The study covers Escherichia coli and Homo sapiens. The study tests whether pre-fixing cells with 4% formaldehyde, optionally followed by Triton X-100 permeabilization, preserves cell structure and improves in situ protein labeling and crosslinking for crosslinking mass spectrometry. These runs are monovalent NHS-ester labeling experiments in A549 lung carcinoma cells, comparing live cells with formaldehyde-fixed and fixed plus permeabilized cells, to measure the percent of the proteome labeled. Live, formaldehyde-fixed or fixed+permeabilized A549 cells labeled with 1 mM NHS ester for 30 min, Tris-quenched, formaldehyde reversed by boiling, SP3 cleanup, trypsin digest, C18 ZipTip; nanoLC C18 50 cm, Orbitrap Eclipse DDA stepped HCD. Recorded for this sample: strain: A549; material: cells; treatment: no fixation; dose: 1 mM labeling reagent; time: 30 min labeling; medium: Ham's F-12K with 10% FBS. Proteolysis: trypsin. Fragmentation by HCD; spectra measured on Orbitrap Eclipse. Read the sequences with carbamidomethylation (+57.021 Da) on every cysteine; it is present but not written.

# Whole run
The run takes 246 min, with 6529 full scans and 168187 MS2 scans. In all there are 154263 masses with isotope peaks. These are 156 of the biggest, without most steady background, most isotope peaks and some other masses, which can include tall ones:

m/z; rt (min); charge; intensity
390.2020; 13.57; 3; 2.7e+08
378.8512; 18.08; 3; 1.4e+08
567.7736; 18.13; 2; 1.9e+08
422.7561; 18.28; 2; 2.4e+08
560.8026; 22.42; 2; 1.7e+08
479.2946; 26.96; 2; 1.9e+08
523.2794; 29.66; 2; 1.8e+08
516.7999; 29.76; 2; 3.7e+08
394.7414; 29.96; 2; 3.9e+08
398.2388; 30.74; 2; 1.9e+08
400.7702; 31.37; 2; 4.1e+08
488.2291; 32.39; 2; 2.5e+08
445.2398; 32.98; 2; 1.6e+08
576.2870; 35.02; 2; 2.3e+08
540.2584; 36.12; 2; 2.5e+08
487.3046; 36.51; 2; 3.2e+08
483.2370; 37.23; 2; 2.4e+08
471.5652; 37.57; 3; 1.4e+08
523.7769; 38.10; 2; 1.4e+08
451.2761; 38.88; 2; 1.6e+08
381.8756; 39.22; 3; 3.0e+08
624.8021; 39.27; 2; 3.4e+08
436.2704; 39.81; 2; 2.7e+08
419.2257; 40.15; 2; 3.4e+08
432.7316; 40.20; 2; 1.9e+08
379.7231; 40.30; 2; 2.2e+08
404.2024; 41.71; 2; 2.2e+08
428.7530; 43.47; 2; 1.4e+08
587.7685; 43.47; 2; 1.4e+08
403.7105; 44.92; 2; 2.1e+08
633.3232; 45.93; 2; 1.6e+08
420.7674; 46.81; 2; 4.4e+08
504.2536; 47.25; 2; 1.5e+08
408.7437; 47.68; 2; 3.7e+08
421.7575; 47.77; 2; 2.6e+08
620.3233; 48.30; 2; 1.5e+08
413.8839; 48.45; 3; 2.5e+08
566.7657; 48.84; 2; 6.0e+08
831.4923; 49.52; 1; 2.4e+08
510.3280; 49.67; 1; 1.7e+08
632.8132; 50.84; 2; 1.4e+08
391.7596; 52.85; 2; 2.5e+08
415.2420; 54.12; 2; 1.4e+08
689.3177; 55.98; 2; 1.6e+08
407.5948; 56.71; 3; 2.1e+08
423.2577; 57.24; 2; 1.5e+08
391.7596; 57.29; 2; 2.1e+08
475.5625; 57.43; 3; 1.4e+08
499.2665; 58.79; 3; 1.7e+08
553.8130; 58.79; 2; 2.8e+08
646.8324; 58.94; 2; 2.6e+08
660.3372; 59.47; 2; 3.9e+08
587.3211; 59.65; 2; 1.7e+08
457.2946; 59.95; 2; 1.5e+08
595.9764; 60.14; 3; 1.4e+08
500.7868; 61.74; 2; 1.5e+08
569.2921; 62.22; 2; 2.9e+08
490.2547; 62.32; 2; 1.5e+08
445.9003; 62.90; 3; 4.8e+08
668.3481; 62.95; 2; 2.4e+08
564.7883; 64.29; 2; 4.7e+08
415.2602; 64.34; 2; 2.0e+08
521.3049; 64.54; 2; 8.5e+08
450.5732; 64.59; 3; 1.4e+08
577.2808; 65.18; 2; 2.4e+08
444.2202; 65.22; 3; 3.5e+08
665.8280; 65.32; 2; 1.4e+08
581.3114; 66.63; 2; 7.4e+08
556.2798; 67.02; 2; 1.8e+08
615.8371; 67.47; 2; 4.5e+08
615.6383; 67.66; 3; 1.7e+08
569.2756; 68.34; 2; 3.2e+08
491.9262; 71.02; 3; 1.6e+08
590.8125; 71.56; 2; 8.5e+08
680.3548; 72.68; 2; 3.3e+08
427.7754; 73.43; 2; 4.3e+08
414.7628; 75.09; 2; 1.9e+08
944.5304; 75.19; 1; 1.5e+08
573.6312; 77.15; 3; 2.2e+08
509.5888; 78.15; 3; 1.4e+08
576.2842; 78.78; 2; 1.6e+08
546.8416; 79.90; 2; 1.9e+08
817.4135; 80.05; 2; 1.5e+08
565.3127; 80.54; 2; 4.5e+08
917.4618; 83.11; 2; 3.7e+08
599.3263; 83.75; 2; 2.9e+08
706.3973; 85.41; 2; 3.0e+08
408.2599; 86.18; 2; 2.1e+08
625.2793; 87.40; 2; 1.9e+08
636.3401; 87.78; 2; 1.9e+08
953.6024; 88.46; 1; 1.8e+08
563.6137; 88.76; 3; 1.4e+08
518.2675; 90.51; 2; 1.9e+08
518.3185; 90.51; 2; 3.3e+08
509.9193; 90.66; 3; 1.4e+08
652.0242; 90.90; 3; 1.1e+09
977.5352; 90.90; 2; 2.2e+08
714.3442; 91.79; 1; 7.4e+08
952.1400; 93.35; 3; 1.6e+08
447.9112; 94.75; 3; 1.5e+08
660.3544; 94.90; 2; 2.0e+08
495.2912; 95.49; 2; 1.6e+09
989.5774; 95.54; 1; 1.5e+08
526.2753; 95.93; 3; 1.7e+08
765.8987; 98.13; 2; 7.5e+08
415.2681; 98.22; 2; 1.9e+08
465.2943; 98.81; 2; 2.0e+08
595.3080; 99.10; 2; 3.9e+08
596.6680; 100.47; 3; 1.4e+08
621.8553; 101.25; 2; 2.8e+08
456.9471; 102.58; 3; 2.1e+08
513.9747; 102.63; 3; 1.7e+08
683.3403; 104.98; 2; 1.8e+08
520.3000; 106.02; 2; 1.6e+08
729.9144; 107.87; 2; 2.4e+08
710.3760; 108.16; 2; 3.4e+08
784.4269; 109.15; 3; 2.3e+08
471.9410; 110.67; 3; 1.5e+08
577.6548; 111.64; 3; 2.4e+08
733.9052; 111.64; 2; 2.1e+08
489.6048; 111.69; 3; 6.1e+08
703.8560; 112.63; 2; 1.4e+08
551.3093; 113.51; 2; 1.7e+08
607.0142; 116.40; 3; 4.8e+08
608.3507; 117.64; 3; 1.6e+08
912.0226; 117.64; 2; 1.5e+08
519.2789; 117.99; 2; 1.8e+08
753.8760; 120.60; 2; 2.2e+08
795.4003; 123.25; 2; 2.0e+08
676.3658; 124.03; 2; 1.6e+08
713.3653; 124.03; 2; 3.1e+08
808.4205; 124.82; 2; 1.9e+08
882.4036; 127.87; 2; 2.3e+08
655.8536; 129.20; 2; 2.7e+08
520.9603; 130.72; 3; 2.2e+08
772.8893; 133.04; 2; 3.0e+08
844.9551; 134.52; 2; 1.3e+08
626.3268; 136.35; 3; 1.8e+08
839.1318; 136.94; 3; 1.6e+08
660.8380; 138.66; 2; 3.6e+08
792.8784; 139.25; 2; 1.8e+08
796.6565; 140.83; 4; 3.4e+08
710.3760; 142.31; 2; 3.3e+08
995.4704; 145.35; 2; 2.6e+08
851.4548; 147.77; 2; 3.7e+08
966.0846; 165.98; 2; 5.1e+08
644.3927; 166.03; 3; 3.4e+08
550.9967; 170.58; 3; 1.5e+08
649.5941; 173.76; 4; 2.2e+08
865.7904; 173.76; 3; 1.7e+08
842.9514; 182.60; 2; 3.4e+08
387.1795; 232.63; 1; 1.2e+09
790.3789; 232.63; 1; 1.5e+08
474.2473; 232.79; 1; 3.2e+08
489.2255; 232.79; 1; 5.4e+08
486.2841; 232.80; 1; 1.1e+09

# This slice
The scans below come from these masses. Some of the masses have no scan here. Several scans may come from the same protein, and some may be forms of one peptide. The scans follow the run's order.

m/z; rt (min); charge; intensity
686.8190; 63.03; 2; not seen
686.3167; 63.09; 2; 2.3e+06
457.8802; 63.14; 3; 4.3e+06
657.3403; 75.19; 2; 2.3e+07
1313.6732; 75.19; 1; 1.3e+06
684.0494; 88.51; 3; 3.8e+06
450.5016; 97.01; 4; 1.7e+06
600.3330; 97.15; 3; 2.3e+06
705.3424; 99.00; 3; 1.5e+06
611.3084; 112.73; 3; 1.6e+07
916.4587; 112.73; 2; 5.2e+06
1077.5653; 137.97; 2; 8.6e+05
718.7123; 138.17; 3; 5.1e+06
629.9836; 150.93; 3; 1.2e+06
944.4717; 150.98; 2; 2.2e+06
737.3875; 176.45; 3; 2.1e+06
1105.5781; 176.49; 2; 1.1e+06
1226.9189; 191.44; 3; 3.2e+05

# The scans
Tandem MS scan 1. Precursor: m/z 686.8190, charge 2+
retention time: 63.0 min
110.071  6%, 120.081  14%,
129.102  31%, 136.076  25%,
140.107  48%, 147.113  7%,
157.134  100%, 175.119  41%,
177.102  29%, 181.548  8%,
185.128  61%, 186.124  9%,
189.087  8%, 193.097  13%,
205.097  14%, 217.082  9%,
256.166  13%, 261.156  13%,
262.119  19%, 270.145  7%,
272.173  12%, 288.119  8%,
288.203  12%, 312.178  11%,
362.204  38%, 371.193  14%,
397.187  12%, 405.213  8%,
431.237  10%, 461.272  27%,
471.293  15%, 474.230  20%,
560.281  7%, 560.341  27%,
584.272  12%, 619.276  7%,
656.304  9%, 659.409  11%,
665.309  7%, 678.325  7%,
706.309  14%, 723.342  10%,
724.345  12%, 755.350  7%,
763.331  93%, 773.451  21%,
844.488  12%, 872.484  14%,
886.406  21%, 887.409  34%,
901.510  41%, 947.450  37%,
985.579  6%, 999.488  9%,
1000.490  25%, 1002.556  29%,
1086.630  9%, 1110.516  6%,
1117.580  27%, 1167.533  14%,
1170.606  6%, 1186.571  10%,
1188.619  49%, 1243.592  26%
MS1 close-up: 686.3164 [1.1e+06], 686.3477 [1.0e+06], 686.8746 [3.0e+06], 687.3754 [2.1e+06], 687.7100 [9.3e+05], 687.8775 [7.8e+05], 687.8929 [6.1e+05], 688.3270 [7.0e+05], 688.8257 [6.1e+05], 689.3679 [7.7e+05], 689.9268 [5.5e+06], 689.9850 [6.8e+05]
Best hit: GFGYK(prop)GSCFHR picked at isotope +1 (0.90)
Peak identities: 110.071 is immonium H | 120.081 is immonium F | 136.076 is immonium Y | 175.119 is y1 | 177.102 is a2 | 205.097 is b2 | 262.119 is b3 | 312.178 is y2 | 405.213 is int GYK(prop) | 474.230 is y7++ | 584.272 is y9++ | 619.276 is y4 | 706.309 is y5 | 763.331 is y6 | 947.450 is y7 | 1110.516 is y8 | 1167.533 is y9

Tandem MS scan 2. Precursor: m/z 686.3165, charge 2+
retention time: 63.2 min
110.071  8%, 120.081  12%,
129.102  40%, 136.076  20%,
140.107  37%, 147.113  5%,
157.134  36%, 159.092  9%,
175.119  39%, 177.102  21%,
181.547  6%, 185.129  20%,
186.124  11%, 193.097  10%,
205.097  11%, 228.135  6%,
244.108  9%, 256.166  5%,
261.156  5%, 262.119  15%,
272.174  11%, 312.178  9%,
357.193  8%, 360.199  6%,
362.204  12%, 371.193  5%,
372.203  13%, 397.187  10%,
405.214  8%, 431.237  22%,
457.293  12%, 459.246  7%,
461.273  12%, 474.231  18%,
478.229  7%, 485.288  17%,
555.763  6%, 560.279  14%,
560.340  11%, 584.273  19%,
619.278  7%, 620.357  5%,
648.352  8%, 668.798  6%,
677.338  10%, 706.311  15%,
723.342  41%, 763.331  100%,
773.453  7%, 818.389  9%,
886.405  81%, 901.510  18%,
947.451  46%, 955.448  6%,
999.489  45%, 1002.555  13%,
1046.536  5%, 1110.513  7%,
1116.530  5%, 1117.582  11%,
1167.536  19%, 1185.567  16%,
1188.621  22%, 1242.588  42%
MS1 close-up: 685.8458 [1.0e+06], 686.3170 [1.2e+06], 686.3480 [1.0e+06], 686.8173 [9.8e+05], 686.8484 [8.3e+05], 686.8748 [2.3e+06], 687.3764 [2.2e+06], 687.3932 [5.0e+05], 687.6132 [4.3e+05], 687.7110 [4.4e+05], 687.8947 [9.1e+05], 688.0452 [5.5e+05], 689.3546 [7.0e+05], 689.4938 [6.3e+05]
Best hit: GFGYK(prop)GSCFHR (0.90)
Peak identities: 110.071 is immonium H | 120.081 is immonium F | 136.076 is immonium Y | 175.119 is y1 | 177.102 is a2 | 205.097 is b2 | 244.108 is b3-H2O | 262.119 is b3 | 312.178 is y2 | 405.214 is int GYK(prop) | 459.246 is y3 | 474.231 is y7++ | 555.763 is y8++ | 584.273 is y9++ | 619.278 is y4 | 706.311 is y5 | 763.331 is y6 | 947.451 is y7 | 1110.513 is y8 | 1167.536 is y9

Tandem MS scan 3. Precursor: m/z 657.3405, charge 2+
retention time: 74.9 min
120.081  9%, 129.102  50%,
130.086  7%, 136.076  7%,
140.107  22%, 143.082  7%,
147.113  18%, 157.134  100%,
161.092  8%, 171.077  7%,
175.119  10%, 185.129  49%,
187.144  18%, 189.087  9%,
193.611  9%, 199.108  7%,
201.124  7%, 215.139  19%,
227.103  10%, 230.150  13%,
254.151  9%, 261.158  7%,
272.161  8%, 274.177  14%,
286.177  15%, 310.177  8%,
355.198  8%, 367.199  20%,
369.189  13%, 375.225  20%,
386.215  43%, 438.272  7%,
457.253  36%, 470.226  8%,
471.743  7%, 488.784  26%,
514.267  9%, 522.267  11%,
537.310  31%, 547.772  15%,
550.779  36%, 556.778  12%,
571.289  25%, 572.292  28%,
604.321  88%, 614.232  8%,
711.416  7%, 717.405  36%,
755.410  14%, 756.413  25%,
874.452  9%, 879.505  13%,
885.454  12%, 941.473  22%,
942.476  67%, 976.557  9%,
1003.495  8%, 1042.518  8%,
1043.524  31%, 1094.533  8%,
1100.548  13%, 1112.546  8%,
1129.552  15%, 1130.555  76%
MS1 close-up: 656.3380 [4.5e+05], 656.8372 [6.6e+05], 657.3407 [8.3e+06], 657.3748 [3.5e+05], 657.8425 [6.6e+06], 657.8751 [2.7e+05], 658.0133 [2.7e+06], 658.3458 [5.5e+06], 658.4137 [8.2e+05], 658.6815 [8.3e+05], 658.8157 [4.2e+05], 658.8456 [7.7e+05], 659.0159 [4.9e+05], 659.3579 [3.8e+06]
Best hit: ALSTGEK(prop)GFGYK (0.90)
Peak identities: 120.081 is immonium F | 129.102 is y1-H2O | 130.086 is y1-NH3 | 136.076 is immonium Y | 147.113 is y1 | 157.134 is a2 | 185.129 is b2 | 254.151 is b3-H2O | 272.161 is b3 | 310.177 is y2 | 355.198 is b4-H2O | 367.199 is y3 | 514.267 is y4 | 571.289 is y5 | 755.410 is y6 | 941.473 is y8 | 1042.518 is y9 | 1129.552 is y10

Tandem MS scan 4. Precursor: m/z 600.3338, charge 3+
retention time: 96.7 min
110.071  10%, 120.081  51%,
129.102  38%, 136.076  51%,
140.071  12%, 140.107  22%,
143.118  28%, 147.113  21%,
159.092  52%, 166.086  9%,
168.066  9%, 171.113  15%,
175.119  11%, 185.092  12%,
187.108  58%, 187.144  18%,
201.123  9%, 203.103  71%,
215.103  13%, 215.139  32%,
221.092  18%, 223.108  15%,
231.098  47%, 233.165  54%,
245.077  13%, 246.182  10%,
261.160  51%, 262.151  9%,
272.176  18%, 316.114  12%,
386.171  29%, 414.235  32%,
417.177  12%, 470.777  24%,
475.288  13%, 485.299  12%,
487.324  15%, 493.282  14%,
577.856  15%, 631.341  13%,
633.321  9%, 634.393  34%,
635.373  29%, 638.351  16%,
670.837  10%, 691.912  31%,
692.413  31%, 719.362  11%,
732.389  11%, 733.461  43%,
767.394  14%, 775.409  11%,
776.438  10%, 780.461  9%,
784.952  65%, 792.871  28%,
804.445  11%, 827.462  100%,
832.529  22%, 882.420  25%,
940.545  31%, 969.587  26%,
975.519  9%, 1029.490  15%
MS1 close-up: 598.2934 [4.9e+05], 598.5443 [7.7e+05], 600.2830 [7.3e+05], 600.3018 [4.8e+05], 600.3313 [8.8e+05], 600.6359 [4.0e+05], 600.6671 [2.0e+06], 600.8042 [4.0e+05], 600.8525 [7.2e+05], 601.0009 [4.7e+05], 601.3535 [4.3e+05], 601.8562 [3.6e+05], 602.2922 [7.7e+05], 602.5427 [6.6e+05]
Best hit: TEWLDGKHVVFGK(prop)VK (0.85)
Peak identities: 110.071 is immonium H | 120.081 is immonium F | 129.102 is y1-H2O | 147.113 is y1 | 159.092 is immonium W | 203.103 is a2 | 231.098 is b2 | 246.182 is y2 | 414.235 is int LDGK | 417.177 is b3 | 485.299 is y8++ | 487.324 is y4 | 577.856 is y10++ | 634.393 is y5 | 635.373 is y11++ | 691.912 is y12++ | 692.413 is y12++ isotope | 733.461 is y6 | 776.438 is y13-NH3++ | 784.952 is y13++ | 832.529 is y7 | 969.587 is y8

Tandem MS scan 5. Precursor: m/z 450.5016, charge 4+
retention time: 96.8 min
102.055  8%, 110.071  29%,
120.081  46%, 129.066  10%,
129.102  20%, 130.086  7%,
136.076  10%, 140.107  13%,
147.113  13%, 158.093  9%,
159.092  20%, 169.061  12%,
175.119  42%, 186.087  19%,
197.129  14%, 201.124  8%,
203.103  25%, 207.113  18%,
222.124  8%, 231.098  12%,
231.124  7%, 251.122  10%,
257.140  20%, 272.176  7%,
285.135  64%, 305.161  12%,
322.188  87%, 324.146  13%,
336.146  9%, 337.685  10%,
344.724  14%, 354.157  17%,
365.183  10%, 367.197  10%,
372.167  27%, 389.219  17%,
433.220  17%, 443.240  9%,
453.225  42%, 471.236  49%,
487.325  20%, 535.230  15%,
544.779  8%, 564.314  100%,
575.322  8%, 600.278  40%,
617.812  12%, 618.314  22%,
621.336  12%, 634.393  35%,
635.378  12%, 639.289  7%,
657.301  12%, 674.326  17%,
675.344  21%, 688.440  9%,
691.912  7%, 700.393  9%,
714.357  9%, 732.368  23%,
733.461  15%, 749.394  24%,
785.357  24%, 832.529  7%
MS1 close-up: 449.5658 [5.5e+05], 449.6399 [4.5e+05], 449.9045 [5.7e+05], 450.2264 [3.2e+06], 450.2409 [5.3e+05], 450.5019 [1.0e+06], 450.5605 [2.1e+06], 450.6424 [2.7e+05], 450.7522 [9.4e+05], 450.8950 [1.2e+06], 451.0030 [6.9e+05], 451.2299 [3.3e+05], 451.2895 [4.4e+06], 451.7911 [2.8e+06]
Same neutral mass as scan 4, in a different charge state and at about the same time. Recurring here: scan 4's b2, y1, y4, y5, y6, y7 and y12++.
Best hit: TEWLDGKHVVFGK(prop)VK (0.70)
Peak identities: 102.055 is immonium E | 110.071 is immonium H | 120.081 is immonium F | 129.102 is y1-H2O | 130.086 is y1-NH3 | 147.113 is y1 | 159.092 is immonium W | 203.103 is a2 | 231.098 is b2 | 487.325 is y4 | 634.393 is y5 | 691.912 is y12++ | 733.461 is y6 | 832.529 is y7

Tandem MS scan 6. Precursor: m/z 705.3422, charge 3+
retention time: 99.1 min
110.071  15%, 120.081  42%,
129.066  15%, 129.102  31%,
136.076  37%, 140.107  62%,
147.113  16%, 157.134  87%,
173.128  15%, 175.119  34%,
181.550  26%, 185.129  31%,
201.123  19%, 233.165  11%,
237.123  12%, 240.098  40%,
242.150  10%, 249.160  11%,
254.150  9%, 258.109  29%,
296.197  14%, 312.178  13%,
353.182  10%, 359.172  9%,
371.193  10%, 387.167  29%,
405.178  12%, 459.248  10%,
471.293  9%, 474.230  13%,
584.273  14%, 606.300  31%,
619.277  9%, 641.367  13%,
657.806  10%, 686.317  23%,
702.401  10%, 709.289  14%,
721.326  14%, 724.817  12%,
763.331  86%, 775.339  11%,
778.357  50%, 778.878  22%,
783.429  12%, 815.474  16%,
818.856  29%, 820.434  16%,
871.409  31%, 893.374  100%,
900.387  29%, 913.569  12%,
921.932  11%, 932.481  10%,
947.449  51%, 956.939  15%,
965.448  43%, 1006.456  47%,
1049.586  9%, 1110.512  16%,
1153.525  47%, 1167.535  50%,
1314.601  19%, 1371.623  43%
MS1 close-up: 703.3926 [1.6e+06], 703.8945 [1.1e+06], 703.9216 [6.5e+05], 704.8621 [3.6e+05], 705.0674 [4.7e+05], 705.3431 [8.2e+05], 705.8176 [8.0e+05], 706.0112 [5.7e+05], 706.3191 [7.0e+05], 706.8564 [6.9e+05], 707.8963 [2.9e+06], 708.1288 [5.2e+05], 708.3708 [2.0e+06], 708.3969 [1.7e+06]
Relative to scan 2, the neutral mass is about 742.39 Da heavier. Recurring here: scan 2's y3, y4, y6, y7, y7++, y8, y9 and y9++.
Best hit: ALSTGEK(prop)GFGYK(prop)GSCFHR (0.90)
Peak identities: 110.071 is immonium H | 120.081 is immonium F | 136.076 is immonium Y | 157.134 is a2 | 173.128 is int LS-CO | 175.119 is y1 | 185.129 is b2 | 201.123 is int LS | 242.150 is int K(prop)G | 254.150 is b3-H2O | 312.178 is y2 | 353.182 is int GEK(prop)-H2O | 371.193 is int GEK(prop) | 459.248 is y3 | 474.230 is y7++ | 584.273 is y9++ | 619.277 is y4 | 657.806 is y10++ | 686.317 is y11++ | 763.331 is y6 | 871.409 is y14++ | 921.932 is y15++ | 947.449 is y7 | 956.939 is y16-NH3++ | 965.448 is y16++ | 1110.512 is y8 | 1167.535 is y9 | 1314.601 is y10 | 1371.623 is y11

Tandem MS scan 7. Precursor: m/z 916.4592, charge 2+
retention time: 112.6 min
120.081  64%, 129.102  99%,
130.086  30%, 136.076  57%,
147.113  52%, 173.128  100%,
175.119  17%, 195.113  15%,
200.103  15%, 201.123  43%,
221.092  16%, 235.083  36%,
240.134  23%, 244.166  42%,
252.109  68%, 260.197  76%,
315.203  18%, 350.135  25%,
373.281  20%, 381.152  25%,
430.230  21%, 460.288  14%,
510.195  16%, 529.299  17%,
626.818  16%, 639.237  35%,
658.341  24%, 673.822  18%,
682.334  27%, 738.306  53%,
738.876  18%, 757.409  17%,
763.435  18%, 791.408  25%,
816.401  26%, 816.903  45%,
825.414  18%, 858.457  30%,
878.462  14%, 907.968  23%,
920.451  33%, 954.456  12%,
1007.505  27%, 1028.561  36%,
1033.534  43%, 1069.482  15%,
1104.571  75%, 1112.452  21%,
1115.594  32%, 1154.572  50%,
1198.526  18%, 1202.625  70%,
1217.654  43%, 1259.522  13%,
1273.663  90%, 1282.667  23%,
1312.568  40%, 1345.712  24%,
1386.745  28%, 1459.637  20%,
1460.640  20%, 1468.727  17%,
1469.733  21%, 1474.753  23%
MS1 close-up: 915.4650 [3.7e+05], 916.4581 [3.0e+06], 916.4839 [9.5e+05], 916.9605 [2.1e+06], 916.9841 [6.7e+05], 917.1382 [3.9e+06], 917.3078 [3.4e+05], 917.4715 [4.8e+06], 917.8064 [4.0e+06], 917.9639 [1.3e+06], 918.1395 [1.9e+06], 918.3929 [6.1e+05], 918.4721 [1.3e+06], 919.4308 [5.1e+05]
Best hit: SIYGEKFEDENFILK (0.99)
Peak identities: 120.081 is immonium F | 129.102 is y1-H2O | 130.086 is y1-NH3 | 136.076 is immonium Y | 147.113 is y1 | 173.128 is a2 | 201.123 is b2 | 260.197 is y2 | 350.135 is int YGE | 373.281 is y3 | 763.435 is y6 | 816.401 is y13++ | 816.903 is y13++ isotope | 825.414 is b7 | 878.462 is y7 | 954.456 is b8 | 1007.505 is y8 | 1069.482 is b9 | 1154.572 is y9 | 1198.526 is b10 | 1282.667 is y10 | 1312.568 is b11 | 1459.637 is b12 | 1460.640 is b12 isotope | 1468.727 is y12 | 1469.733 is y12 isotope
Probably co-isolated: NHEEEVKGLQAQIASSGLTVEVDAPK/3 at m/z 917.14, with 244.166 is y2 | 252.109 is b2 | 315.203 is y3 | 381.152 is b3 | 430.230 is y4 | 510.195 is b4 | 529.299 is y5 | 639.237 is b5 | 658.341 is y6 | 738.306 is b6 | 757.409 is y7 | 858.457 is y8 | 1028.561 is y10 | 1115.594 is y11 | 1202.625 is y12 | 1273.663 is y13 | 1386.745 is y14

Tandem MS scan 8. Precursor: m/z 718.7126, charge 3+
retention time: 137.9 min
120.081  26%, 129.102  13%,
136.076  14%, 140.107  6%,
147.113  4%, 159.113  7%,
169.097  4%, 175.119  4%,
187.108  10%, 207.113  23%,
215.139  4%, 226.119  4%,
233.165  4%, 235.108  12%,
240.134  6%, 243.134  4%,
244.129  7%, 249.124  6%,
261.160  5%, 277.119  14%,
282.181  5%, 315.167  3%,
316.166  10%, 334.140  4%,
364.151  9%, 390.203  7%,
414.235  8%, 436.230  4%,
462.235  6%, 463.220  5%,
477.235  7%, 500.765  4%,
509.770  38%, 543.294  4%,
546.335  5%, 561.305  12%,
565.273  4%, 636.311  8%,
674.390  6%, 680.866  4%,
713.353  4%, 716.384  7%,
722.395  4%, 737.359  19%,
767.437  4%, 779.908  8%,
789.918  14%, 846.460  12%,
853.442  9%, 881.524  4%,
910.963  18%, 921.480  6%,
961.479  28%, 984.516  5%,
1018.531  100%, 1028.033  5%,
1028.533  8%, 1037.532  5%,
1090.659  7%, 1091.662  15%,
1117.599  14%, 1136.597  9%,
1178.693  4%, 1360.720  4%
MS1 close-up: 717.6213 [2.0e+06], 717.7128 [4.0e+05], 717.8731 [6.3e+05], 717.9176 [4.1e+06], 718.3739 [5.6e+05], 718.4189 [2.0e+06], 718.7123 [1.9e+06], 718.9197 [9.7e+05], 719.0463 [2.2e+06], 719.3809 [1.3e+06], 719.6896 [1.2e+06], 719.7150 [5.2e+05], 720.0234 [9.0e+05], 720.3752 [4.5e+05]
Best hit: VSFELFADKVPK(prop)TAENFR (0.90)
Peak identities: 120.081 is immonium F | 159.113 is a2 | 169.097 is b2-H2O | 175.119 is y1 | 187.108 is b2 | 207.113 is int SF-CO | 215.139 is int EL-CO | 233.165 is int LF-CO | 235.108 is int SF | 243.134 is int EL | 244.129 is int DK | 249.124 is int FE-CO | 261.160 is int LF | 277.119 is int FE | 282.181 is int PK(prop) | 315.167 is int ADK | 316.166 is b3-H2O | 334.140 is int FAD | 364.151 is int SFE | 390.203 is int FEL | 414.235 is int ADKV | 436.230 is y3 | 462.235 is int FADK | 463.220 is b4 | 477.235 is int SFEL | 500.765 is y8-H2O++ | 509.770 is y8++ | 565.273 is y4 | 636.311 is y5 | 680.866 is y11++ | 716.384 is y12++ | 737.359 is y6 | 789.918 is y13++ | 846.460 is y14++ | 921.480 is y7 | 984.516 is y16++ | 1018.531 is y8 | 1028.033 is y17++ | 1028.533 is y17++ isotope | 1037.532 is b9 | 1117.599 is y9 | 1136.597 is b10 | 1360.720 is y11

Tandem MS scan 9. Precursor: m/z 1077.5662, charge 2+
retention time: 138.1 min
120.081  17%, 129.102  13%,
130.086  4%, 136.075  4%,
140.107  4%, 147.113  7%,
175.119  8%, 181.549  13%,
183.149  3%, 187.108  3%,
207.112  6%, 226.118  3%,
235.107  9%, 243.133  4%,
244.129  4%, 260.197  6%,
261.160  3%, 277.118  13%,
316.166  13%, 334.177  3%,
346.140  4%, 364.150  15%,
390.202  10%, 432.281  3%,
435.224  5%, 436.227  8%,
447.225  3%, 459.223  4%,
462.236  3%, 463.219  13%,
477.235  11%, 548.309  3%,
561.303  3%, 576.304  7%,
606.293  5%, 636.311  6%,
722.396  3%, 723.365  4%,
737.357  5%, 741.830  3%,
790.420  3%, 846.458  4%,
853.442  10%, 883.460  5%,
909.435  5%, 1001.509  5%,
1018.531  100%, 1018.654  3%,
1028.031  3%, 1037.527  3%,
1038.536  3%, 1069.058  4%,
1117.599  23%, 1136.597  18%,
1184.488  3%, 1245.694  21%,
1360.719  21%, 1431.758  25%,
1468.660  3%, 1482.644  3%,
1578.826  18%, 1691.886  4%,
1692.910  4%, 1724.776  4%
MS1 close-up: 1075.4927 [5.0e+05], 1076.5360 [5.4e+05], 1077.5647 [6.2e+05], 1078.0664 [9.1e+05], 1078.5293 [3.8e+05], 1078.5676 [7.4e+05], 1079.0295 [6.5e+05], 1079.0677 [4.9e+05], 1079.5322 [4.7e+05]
The same neutral mass as scan 8, at another charge and at about the same time. The peaks in common include scan 8's y3, y5, y6, y8, y9, y11, y14++ and y17++.
Best hit: VSFELFADKVPK(prop)TAENFR (0.90)
Peak identities: 120.081 is immonium F | 175.119 is y1 | 187.108 is b2 | 207.112 is int SF-CO | 235.107 is int SF | 243.133 is int EL | 244.129 is int DK | 261.160 is int LF | 277.118 is int FE | 316.166 is b3-H2O | 334.177 is b3 | 346.140 is int SFE-H2O | 364.150 is int SFE | 390.202 is int FEL | 435.224 is a4 | 436.227 is y3 | 447.225 is int LFAD | 462.236 is int FADK | 463.219 is b4 | 477.235 is int SFEL | 548.309 is a5 | 576.304 is b5 | 636.311 is y5 | 723.365 is b6 | 737.357 is y6 | 846.458 is y14++ | 909.435 is b8 | 1001.509 is y8-NH3 | 1018.531 is y8 | 1028.031 is y17++ | 1037.527 is b9 | 1038.536 is b9 isotope | 1069.058 is precursor-NH3++ | 1117.599 is y9 | 1136.597 is b10 | 1245.694 is y10 | 1360.719 is y11 | 1431.758 is y12 | 1578.826 is y13

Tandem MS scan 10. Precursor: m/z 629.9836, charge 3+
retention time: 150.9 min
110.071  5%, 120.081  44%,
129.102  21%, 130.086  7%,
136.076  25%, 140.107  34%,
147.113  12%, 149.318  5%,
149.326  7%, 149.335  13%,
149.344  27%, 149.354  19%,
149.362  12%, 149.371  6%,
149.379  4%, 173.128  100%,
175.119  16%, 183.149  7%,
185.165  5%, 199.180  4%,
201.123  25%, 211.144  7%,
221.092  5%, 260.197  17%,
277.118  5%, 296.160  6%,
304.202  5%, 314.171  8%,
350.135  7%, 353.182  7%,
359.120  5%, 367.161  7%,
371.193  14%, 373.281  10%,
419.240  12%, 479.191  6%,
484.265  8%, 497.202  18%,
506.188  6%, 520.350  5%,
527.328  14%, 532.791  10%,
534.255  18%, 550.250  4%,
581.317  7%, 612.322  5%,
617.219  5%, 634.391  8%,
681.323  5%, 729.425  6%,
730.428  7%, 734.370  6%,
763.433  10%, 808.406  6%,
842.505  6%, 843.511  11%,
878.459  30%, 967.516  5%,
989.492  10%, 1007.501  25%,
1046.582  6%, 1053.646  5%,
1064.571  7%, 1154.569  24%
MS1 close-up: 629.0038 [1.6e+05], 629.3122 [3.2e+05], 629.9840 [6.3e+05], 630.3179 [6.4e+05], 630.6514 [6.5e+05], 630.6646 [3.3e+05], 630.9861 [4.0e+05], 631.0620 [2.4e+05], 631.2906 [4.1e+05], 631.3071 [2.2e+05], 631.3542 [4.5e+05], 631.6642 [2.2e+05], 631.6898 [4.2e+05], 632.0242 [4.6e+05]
Compared with scan 7, the neutral mass is about 56.03 Da heavier. The peaks in common include scan 7's b2, y1, y2, y3, y6, y7, y8 and y9.
Best hit: SIYGEK(prop)FEDENFILK (0.90)
Peak identities: 120.081 is immonium F | 129.102 is y1-H2O | 130.086 is y1-NH3 | 136.076 is immonium Y | 147.113 is y1 | 173.128 is a2 | 201.123 is b2 | 221.092 is int YG | 260.197 is y2 | 277.118 is int FE | 296.160 is int EK(prop)-H2O | 314.171 is int EK(prop) | 350.135 is int YGE | 353.182 is int GEK(prop)-H2O | 359.120 is int DEN | 371.193 is int GEK(prop) | 373.281 is y3 | 506.188 is int DENF | 520.350 is y4 | 534.255 is int YGEK(prop) | 550.250 is b5 | 634.391 is y5 | 734.370 is b6 | 763.433 is y6 | 878.459 is y7 | 989.492 is y8-H2O | 1007.501 is y8 | 1154.569 is y9

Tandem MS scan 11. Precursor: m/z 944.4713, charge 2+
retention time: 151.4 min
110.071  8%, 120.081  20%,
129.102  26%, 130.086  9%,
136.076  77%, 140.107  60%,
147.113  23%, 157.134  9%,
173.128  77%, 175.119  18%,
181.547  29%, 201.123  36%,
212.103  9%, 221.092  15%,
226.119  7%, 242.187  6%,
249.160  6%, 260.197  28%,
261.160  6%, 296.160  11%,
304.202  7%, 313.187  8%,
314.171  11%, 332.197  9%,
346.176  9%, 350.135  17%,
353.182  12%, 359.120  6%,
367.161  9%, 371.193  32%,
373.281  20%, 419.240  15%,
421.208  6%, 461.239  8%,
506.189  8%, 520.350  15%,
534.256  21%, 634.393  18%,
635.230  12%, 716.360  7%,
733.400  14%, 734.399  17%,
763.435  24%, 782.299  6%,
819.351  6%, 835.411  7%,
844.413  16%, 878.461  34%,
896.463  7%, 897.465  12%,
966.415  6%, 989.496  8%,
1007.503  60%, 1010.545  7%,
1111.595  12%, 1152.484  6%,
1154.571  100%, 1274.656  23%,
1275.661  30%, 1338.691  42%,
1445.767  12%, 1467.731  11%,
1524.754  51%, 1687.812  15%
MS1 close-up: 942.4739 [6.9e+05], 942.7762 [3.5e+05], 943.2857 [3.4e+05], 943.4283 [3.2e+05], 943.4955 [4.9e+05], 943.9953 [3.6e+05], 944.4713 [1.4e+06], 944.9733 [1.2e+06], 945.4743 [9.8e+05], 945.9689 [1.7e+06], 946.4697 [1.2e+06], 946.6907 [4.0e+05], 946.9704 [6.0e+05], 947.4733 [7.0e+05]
Same neutral mass as scan 10, at another charge and at about the same time. The peaks in common include scan 10's y2, y3, y4, y5, y6, y7, y8 and y9.
Best hit: SIYGEK(prop)FEDENFILK (0.90)
Peak identities: 120.081 is immonium F | 129.102 is y1-H2O | 130.086 is y1-NH3 | 136.076 is immonium Y | 147.113 is y1 | 173.128 is a2 | 201.123 is b2 | 221.092 is int YG | 242.187 is y2-H2O | 260.197 is y2 | 261.160 is int FI | 296.160 is int EK(prop)-H2O | 304.202 is int K(prop)F-CO | 314.171 is int EK(prop) | 332.197 is int K(prop)F | 346.176 is b3-H2O | 350.135 is int YGE | 353.182 is int GEK(prop)-H2O | 359.120 is int DEN | 371.193 is int GEK(prop) | 373.281 is y3 | 421.208 is b4 | 461.239 is int EK(prop)F | 506.189 is int DENF | 520.350 is y4 | 534.256 is int YGEK(prop) | 634.393 is y5 | 716.360 is b6-H2O | 763.435 is y6 | 835.411 is y13-H2O++ | 844.413 is y13++ | 878.461 is y7 | 989.496 is y8-H2O | 1007.503 is y8 | 1154.571 is y9 | 1338.691 is y10 | 1467.731 is y11 | 1524.754 is y12 | 1687.812 is y13

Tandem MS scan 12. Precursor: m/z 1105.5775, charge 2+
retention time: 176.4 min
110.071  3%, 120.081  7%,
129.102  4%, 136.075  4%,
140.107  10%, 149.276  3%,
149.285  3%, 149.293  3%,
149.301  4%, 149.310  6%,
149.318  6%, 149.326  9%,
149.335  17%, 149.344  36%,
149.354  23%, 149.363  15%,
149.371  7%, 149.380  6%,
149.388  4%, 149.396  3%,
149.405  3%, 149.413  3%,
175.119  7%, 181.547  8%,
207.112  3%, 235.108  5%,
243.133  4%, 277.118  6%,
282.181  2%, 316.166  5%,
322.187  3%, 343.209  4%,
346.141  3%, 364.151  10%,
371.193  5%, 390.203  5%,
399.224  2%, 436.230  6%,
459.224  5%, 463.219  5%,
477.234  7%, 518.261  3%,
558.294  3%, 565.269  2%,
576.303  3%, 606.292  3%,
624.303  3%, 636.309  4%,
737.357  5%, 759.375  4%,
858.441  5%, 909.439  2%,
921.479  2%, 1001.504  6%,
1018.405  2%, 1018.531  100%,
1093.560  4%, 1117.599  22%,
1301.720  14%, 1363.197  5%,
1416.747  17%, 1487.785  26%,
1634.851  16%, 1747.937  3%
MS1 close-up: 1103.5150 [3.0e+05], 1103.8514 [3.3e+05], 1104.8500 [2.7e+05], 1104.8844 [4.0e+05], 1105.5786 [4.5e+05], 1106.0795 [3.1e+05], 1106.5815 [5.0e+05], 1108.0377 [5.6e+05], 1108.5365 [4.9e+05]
Compared with scan 9, this peptide measures about 56.02 Da heavier. The peaks in common include that scan's b5, b8, y1, y3, y5, y6, y8 and y9. Shifted by that mass: scan 9's b9 to 1093.560, y10 to 1301.720, y11 to 1416.747, y12 to 1487.785, y13 to 1634.851.
Best hit: VSFELFADK(prop)VPK(prop)TAENFR (0.90)
Peak identities: 120.081 is immonium F | 175.119 is y1 | 207.112 is int SF-CO | 235.108 is int SF | 243.133 is int EL | 277.118 is int FE | 282.181 is int PK(prop) | 316.166 is b3-H2O | 322.187 is y2 | 346.141 is int SFE-H2O | 364.151 is int SFE | 371.193 is int ADK(prop) | 390.203 is int FEL | 399.224 is int DK(prop)V | 436.230 is y3 | 463.219 is b4 | 477.234 is int SFEL | 518.261 is int FADK(prop) | 558.294 is b5-H2O | 565.269 is y4 | 576.303 is b5 | 636.309 is y5 | 737.357 is y6 | 909.439 is b8 | 921.479 is y7 | 1001.504 is y8-NH3 | 1018.531 is y8 | 1093.560 is b9 | 1117.599 is y9 | 1301.720 is y10 | 1416.747 is y11 | 1487.785 is y12 | 1634.851 is y13 | 1747.937 is y14

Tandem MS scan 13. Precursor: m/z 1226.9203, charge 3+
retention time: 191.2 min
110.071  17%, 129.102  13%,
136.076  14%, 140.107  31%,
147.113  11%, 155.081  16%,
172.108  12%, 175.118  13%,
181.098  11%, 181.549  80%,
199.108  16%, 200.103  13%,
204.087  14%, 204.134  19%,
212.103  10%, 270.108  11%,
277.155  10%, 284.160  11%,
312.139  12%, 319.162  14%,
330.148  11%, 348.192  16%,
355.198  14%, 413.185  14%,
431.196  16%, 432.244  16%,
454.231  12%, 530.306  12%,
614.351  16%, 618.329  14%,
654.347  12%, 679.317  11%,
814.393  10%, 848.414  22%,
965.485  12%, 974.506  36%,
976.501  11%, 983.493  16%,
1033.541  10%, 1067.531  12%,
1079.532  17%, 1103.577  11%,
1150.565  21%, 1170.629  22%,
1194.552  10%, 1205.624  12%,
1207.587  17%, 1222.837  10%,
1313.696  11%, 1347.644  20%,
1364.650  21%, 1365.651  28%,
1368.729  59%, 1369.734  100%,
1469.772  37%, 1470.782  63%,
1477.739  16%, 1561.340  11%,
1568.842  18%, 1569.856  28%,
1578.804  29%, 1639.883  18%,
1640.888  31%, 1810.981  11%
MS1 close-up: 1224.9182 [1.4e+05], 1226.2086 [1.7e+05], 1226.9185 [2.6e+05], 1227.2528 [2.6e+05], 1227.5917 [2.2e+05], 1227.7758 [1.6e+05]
Best hit: HTGPGILSMANAGPNTN(deam)GSQFFICTAK(prop)TEWLDGK picked at isotope +1 (0.30) / HTGPGILSMANAGPN(deam)TNGSQFFICTAK(prop)TEWLDGK picked at isotope +1 (0.05)
Peak identities, assuming the first: 110.071 is immonium H | 129.102 is y1-H2O | 147.113 is y1 | 204.134 is y2 | 319.162 is y3 | 432.244 is y4 | 618.329 is y5 | 848.414 is y7 | 965.485 is b10 | 1079.532 is b11 | 1103.577 is y9 | 1150.565 is b12 | 1207.587 is b13 | 1364.650 is y11 | 1365.651 is y11 isotope | 1477.739 is y12

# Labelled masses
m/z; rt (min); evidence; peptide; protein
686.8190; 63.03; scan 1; GFGYK(prop)GSCFHR picked at isotope +1; PPIA
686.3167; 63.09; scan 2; GFGYK(prop)GSCFHR; PPIA
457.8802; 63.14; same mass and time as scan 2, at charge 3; GFGYK(prop)GSCFHR; PPIA
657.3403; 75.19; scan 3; ALSTGEK(prop)GFGYK; PPIA
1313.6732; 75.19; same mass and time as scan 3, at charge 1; ALSTGEK(prop)GFGYK; PPIA
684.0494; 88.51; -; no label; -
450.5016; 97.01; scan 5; TEWLDGKHVVFGK(prop)VK (uncertain); PPIA, if the peptide is right
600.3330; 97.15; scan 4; TEWLDGKHVVFGK(prop)VK; PPIA
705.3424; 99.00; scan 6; ALSTGEK(prop)GFGYK(prop)GSCFHR; PPIA
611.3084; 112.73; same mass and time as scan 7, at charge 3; SIYGEKFEDENFILK; PPIA
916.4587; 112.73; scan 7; SIYGEKFEDENFILK; PPIA
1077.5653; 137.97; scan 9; VSFELFADKVPK(prop)TAENFR; PPIA
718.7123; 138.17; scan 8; VSFELFADKVPK(prop)TAENFR; PPIA
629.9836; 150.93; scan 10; SIYGEK(prop)FEDENFILK; PPIA
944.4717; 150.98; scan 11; SIYGEK(prop)FEDENFILK; PPIA
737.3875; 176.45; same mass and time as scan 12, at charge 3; VSFELFADK(prop)VPK(prop)TAENFR; PPIA
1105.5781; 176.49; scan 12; VSFELFADK(prop)VPK(prop)TAENFR; PPIA
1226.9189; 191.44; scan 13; HTGPGILSMANAGPNTN(deam)GSQFFICTAK(prop)TEWLDGK picked at isotope +1 (only a guess); PPIA, if the peptide is right

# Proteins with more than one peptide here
- Scans 1, 2, 3, 4, 6, 7, 8, 9, 10, 11 and 12: 6 peptides of Peptidyl-prolyl cis-trans isomerase A (PPIA, P62937). These scans cover residues 20-55, 77-91 and 119-133 of its 165 residues. Scans 5 and 13 may belong here too.